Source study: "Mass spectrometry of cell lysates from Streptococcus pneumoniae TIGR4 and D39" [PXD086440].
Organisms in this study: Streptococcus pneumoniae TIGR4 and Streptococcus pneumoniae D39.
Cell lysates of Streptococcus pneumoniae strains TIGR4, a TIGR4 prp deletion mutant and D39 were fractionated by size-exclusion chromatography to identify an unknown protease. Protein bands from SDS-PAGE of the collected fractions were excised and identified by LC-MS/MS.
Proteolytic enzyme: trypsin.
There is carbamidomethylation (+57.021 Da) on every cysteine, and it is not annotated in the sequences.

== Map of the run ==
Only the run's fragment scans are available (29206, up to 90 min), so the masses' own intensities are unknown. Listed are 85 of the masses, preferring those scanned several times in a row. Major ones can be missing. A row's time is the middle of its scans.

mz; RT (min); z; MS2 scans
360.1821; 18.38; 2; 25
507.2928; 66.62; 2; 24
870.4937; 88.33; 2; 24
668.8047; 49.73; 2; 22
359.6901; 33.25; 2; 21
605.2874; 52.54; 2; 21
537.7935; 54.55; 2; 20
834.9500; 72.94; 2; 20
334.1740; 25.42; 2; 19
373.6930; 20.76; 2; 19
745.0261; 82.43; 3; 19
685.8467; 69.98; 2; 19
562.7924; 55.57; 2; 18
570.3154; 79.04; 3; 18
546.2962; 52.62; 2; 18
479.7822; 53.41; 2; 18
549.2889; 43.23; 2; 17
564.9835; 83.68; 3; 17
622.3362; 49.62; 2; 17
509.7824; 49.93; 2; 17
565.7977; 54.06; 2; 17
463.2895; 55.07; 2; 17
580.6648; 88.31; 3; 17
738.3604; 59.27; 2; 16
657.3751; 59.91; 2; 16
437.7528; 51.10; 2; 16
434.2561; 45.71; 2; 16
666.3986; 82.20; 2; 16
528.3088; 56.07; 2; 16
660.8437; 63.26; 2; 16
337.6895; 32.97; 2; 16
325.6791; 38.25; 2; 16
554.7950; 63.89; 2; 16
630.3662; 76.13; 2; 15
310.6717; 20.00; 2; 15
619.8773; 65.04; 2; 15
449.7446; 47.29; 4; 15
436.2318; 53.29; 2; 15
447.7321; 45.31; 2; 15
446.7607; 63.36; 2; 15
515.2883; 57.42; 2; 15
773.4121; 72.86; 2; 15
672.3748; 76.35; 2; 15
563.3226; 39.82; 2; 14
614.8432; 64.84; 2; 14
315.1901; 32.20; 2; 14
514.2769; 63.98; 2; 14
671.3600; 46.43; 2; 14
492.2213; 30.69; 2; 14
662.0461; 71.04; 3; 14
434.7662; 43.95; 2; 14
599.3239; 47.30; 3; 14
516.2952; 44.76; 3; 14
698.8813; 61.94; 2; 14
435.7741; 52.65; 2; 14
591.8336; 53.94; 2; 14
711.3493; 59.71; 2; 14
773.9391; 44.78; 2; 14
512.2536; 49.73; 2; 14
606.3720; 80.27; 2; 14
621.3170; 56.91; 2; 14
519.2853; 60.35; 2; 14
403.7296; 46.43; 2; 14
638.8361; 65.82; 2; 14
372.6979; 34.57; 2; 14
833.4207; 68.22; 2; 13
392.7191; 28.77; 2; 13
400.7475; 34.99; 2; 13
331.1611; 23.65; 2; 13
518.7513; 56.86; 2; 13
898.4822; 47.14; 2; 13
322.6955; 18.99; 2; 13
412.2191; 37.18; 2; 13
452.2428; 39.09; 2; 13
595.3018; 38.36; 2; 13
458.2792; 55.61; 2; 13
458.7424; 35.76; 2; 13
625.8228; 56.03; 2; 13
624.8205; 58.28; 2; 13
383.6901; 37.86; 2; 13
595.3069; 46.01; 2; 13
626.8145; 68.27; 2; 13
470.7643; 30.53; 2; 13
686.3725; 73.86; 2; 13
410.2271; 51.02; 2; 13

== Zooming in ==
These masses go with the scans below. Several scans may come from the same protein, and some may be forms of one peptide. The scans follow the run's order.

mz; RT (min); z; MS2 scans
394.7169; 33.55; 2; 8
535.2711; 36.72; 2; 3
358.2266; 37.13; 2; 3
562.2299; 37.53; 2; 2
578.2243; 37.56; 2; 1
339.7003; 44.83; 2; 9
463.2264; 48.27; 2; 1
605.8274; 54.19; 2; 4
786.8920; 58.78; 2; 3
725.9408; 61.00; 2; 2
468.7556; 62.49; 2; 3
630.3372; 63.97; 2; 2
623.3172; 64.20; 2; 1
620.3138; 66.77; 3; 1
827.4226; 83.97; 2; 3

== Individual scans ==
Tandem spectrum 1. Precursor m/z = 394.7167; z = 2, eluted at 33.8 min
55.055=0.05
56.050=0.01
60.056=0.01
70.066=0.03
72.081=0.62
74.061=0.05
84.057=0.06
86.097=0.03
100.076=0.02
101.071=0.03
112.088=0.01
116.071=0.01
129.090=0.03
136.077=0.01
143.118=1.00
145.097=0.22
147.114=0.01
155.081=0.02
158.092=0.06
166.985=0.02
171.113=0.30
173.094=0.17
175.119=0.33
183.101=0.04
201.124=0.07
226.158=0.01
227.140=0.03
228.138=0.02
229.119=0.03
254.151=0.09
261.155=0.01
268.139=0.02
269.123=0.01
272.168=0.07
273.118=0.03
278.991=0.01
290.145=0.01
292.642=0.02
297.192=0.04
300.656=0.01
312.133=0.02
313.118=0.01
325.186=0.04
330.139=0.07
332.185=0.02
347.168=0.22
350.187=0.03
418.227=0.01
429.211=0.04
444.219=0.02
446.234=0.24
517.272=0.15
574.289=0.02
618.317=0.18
Plausible peptides:
1) AVTAVGDR - 0.99
Source protein: Phosphoglucosamine mutase (glmM, Q04JI8)
Explained peaks:
- 143.118: a2
- 72.081: Imm-V
- 175.119: y1
- 171.113: b2
- 446.234: y4
- 347.168: y3
- 618.317: y6
- 517.272: y5
- 254.151: b3-H2O
- 330.139: y3-NH3
- 201.124: int VT
- 158.092: y1-NH3
- 74.061: Imm-T
- 325.186: b4-H2O
- 429.211: y4-NH3
- 273.118: y2-NH3
- 112.088: Imm-R-NH3
- 290.145: y2
- 300.656: y6-H2O 2+

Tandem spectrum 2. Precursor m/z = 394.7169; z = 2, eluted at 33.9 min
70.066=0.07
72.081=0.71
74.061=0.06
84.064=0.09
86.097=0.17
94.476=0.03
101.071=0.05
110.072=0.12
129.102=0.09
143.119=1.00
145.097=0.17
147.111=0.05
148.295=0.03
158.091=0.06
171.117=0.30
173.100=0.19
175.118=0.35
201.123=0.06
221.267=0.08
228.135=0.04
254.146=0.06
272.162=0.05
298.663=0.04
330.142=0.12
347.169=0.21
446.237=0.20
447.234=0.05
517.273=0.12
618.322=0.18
Same precursor as scan 1 and at about the same time. Shared peaks include scan 1's y1, y3, y4, y5 and y6.
Plausible peptides:
1) AVTAVGDR - 0.99
Source protein: Phosphoglucosamine mutase (glmM, Q04JI8)
Explained peaks:
- 143.119: a2
- 72.081: Imm-V
- 175.118: y1
- 347.169: y3
- 446.237: y4
- 618.322: y6
- 517.273: y5
- 330.142: y3-NH3
- 201.123: int VT
- 74.061: Imm-T
- 158.091: y1-NH3
- 254.146: b3-H2O
- 272.162: b3
- 228.135: int AVG

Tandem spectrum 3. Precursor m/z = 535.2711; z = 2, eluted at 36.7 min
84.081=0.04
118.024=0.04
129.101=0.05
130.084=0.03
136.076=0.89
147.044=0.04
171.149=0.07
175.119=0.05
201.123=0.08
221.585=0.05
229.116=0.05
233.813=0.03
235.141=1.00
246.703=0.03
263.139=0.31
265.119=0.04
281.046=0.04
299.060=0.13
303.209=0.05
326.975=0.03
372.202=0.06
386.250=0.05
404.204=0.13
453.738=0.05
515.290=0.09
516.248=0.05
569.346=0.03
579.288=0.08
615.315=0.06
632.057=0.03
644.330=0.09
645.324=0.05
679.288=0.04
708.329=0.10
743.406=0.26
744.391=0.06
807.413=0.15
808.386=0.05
Plausible peptides:
1) YVVEEM[Oxidation]RK - 0.99
Source protein: Phosphoglucosamine mutase (glmM, Q04JI8)
Explained peaks:
- 235.141: a2
- 136.076: Imm-Y
- 263.139: b2
- 743.406: y6-CH4SO
- 807.413: y6
- 404.204: y6 2+
- 708.329: y5
- 644.330: y5-CH4SO
- 515.290: y4-CH4SO
- 579.288: y4
- 201.123: int VE-CO
- 129.101: y1-H2O
- 229.116: int VE
- 386.250: y3-CH4SO
- 453.738: y7 2+
- 303.209: y2
- 84.081: Imm-K-NH3
- 130.084: y1-NH3

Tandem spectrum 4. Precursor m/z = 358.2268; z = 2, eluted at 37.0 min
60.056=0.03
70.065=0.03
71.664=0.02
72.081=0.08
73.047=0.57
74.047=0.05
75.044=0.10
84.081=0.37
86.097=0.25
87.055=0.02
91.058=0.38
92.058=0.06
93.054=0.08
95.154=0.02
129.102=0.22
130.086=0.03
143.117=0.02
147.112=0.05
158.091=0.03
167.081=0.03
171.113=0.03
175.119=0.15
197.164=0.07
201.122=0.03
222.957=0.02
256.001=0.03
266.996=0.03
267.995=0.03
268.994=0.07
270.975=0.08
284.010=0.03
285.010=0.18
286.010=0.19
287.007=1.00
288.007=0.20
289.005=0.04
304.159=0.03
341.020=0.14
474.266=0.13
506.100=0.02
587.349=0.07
Plausible peptides: no confident match

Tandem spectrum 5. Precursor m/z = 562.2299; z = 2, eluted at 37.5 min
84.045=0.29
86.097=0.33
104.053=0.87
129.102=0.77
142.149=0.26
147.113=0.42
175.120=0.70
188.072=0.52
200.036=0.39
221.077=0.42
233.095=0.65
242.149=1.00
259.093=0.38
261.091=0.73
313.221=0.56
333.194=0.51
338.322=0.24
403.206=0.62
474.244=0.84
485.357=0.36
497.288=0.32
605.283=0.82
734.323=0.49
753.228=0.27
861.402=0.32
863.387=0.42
Plausible peptides:
1) MEEEMAGNGR - 0.99
Source protein: Phosphoglucosamine mutase (glmM, Q04JI8)
Explained peaks:
- 104.053: Imm-M
- 474.244: y5
- 605.283: y6
- 261.091: b2
- 175.120: y1
- 233.095: a2
- 403.206: y4
- 734.323: y7
- 259.093: int EE
- 84.045: Imm-E-H2O

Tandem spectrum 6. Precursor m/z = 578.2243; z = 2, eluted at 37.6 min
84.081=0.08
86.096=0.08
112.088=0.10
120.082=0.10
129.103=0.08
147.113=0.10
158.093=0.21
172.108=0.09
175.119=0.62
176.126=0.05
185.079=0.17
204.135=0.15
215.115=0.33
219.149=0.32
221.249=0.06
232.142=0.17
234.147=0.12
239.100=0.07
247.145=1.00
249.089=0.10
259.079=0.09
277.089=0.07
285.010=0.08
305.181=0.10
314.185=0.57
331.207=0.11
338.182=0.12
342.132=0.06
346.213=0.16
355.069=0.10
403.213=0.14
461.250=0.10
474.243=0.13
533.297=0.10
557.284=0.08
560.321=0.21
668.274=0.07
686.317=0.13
Plausible peptides:
1) M[Oxidation]EEEM[Oxidation]AGNGR - 0.90
Source protein: Phosphoglucosamine mutase (glmM, Q04JI8)
Explained peaks:
- 175.119: y1
- 215.115: y2-NH3
- 158.093: y1-NH3
- 232.142: y2
- 686.317: y7-CH4SO
- 474.243: y5
- 249.089: a2
- 112.088: Imm-R-NH3
- 259.079: b2-H2O
- 277.089: b2
- 342.132: b3-CH4SO

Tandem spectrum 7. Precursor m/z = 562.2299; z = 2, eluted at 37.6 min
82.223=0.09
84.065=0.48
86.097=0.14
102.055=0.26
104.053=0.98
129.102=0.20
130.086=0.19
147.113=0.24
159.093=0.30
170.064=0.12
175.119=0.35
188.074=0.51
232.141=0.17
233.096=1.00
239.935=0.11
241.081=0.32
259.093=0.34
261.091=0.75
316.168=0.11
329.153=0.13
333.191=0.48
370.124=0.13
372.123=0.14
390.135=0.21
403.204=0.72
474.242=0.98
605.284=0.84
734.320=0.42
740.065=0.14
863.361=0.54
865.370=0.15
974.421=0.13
The same precursor as scan 5 and at about the same time. The peaks in common include scan 5's b2, y1, y4, y5, y6 and y7.
Plausible peptides:
1) MEEEMAGNGR - 0.99
Source protein: Phosphoglucosamine mutase (glmM, Q04JI8)
Explained peaks:
- 233.096: a2
- 474.242: y5
- 104.053: Imm-M
- 605.284: y6
- 261.091: b2
- 403.204: y4
- 863.361: y8
- 734.320: y7
- 175.119: y1
- 259.093: int EE
- 241.081: int EE-H2O
- 102.055: Imm-E
- 390.135: b3
- 232.141: y2
- 372.123: b3-H2O
- 329.153: y3-NH3

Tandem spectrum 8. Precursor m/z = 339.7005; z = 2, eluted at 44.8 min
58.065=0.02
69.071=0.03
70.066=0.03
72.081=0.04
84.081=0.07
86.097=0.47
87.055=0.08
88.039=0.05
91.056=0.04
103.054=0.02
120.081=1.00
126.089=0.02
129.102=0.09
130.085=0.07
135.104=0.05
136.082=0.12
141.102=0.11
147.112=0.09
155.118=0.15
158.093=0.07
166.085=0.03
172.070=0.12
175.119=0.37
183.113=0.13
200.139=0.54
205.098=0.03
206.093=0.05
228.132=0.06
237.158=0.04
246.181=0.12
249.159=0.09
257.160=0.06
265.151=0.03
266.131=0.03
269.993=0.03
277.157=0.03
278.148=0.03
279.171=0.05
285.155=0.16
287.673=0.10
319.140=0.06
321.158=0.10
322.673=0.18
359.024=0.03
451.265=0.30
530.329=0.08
Plausible peptides: unidentified

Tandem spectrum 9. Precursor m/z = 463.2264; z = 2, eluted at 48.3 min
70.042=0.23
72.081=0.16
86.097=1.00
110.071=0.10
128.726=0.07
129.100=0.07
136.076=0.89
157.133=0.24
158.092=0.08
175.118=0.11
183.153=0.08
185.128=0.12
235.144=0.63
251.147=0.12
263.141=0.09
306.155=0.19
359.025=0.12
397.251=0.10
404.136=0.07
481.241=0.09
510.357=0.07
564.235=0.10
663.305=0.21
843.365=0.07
Plausible peptides:
1) YVVEEMR - 0.99
Source protein: Phosphoglucosamine mutase (glmM, Q04JI8)
Explained peaks:
- 136.076: Imm-Y
- 235.144: a2
- 663.305: y5
- 306.155: y2
- 72.081: Imm-V
- 175.118: y1
- 564.235: y4
- 263.141: b2
- 158.092: y1-NH3

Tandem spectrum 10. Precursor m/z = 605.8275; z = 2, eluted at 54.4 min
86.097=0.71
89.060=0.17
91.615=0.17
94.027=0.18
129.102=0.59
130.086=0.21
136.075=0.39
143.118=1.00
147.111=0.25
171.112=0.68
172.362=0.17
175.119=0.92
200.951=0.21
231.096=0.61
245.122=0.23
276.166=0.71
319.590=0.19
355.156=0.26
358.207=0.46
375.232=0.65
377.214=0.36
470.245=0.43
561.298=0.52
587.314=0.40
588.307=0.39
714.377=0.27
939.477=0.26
Plausible peptides:
1) GITPQEFYKK - 0.80
Source protein: Aminopeptidase (pepC, A0A0H2ZR44), if the peptide is right
Explained peaks:
- 143.118: a2
- 86.097: Imm-L/I
- 171.112: b2
- 129.102: y1-H2O
- 470.245: y7 2+
- 136.075: Imm-Y
- 714.377: y5
- 355.156: int PQE
- 939.477: y7
- 147.111: y1
- 130.086: y1-NH3

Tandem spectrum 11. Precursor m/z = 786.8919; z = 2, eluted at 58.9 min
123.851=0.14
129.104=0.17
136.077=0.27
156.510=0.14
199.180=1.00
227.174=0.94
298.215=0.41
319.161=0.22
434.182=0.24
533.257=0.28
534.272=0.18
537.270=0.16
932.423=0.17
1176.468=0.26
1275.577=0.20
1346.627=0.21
Plausible peptides:
1) LIAVDENGDIVDGDK - 0.90
Source protein: Phosphoglucosamine mutase (glmM, Q04JI8)
Explained peaks:
- 199.180: a2
- 227.174: b2
- 298.215: b3
- 533.257: y5
- 434.182: y4
- 319.161: y3
- 1346.627: y13
- 1275.577: y12
- 129.104: y1-H2O
- 932.423: y9

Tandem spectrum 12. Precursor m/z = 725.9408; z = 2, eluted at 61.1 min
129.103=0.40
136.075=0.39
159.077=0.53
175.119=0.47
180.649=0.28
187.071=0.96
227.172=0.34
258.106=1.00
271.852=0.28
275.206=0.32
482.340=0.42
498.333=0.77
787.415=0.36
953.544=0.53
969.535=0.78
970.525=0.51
Plausible peptides:
1) ILVRPSGTEPLLR - 0.90
Source protein: Phosphoglucosamine mutase (glmM, Q04JI8)
Explained peaks:
- 969.535: y9
- 498.333: y4
- 953.544: b9
- 175.119: y1
- 482.340: b4
- 227.172: b2

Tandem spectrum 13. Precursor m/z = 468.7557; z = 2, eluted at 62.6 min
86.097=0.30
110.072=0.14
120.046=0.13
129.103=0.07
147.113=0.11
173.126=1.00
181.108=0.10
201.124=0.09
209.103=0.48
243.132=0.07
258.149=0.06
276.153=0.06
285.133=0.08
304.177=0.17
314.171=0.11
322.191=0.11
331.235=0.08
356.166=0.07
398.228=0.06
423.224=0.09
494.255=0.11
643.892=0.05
Plausible peptides:
1) SIIEAFEK - 0.99
Source protein: Sugar ABC transporter, sugar-binding protein (SPD_1495, A0A0H2ZL68)
Explained peaks:
- 173.126: a2
- 86.097: Imm-L/I
- 147.113: y1
- 314.171: int IEA
- 494.255: y4
- 423.224: y3
- 201.124: b2
- 129.103: y1-H2O
- 243.132: int IE
- 258.149: y2-H2O
- 276.153: y2

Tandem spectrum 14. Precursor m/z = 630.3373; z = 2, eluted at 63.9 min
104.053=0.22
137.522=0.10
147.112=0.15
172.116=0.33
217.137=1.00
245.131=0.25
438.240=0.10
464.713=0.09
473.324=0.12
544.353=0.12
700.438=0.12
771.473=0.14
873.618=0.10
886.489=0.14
Plausible peptides:
1) MLEDAGVANLVK - 0.99
Source protein: Sugar ABC transporter, sugar-binding protein (SPD_1495, A0A0H2ZL68)
Explained peaks:
- 217.137: a2
- 245.131: b2
- 104.053: Imm-M
- 147.112: y1
- 886.489: y9
- 771.473: y8
- 700.438: y7
- 544.353: y5

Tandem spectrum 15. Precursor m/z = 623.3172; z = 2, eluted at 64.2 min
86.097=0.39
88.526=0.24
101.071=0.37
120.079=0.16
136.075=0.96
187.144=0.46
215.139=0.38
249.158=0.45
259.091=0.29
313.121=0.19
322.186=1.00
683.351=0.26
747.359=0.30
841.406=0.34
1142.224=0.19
Plausible peptides:
1) LYQAYVADFR - 0.60
Source protein: 3-isopropylmalate dehydrogenase (SP_1261, A0A0H2UQA4), if the peptide is right
Explained peaks:
- 322.186: y2
- 136.075: Imm-Y
- 249.158: a2
- 86.097: Imm-L/I
- 101.071: Imm-Q
- 841.406: y7
- 120.079: Imm-F

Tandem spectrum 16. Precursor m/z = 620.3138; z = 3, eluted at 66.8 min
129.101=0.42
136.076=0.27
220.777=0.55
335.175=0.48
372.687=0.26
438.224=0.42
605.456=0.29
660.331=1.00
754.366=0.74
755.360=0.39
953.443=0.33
Plausible peptides:
1) KYEGYLVSTGTPLDGMK - 0.60
Source protein: Phosphoglucosamine mutase (glmM, Q04JI8), if the peptide is right
Explained peaks:
- 660.331: y6
- 754.366: b6
- 335.175: y3
- 129.101: y1-H2O
- 136.076: Imm-Y
- 372.687: y7-NH3 2+

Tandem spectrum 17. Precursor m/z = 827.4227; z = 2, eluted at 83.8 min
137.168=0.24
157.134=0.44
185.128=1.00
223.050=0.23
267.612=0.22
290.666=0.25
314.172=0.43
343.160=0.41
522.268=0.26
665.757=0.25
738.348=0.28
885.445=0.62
Plausible peptides:
1) LAELNDLFTDEFVK - 0.60
Source protein: Sugar ABC transporter, sugar-binding protein (SPD_1495, A0A0H2ZL68), if the peptide is right
Explained peaks:
- 185.128: b2
- 885.445: y7
- 157.134: a2
- 314.172: b3
- 343.160: int LND

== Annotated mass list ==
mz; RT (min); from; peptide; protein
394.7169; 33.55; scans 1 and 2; AVTAVGDR; glmM
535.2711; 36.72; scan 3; YVVEEM[Oxidation]RK; glmM
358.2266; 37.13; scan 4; unassigned; -
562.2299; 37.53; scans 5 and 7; MEEEMAGNGR; glmM
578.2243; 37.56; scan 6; M[Oxidation]EEEM[Oxidation]AGNGR; glmM
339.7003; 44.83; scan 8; unassigned; -
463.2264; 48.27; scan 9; YVVEEMR; glmM
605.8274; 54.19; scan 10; GITPQEFYKK (uncertain); pepC, if the peptide is right
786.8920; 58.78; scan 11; LIAVDENGDIVDGDK; glmM
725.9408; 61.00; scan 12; ILVRPSGTEPLLR; glmM
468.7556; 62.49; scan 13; SIIEAFEK; Sugar ABC transporter, sugar-binding protein (A0A0H2ZL68)
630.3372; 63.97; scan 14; MLEDAGVANLVK; Sugar ABC transporter, sugar-binding protein (A0A0H2ZL68)
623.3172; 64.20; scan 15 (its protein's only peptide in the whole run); LYQAYVADFR (uncertain); 3-isopropylmalate dehydrogenase (A0A0H2UQA4), if the peptide is right (rests on one peptide)
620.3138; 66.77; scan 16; KYEGYLVSTGTPLDGMK (uncertain); glmM, if the peptide is right
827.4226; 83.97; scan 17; LAELNDLFTDEFVK (uncertain); Sugar ABC transporter, sugar-binding protein (A0A0H2ZL68), if the peptide is right

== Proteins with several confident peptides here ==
- Scans 1, 2, 3, 5, 6, 7, 9, 11 and 12: 6 peptides of Phosphoglucosamine mutase (glmM, Q04JI8). These scans cover residues 246-260, 302-317 and 399-421 of its 450 residues. Scan 16 may belong here too.
- Scans 13 and 14: 2 peptides of Sugar ABC transporter, sugar-binding protein (SPD_1495, A0A0H2ZL68). These scans cover residues 66-73 and 171-182 of its 442 residues. Scan 17 may belong here too.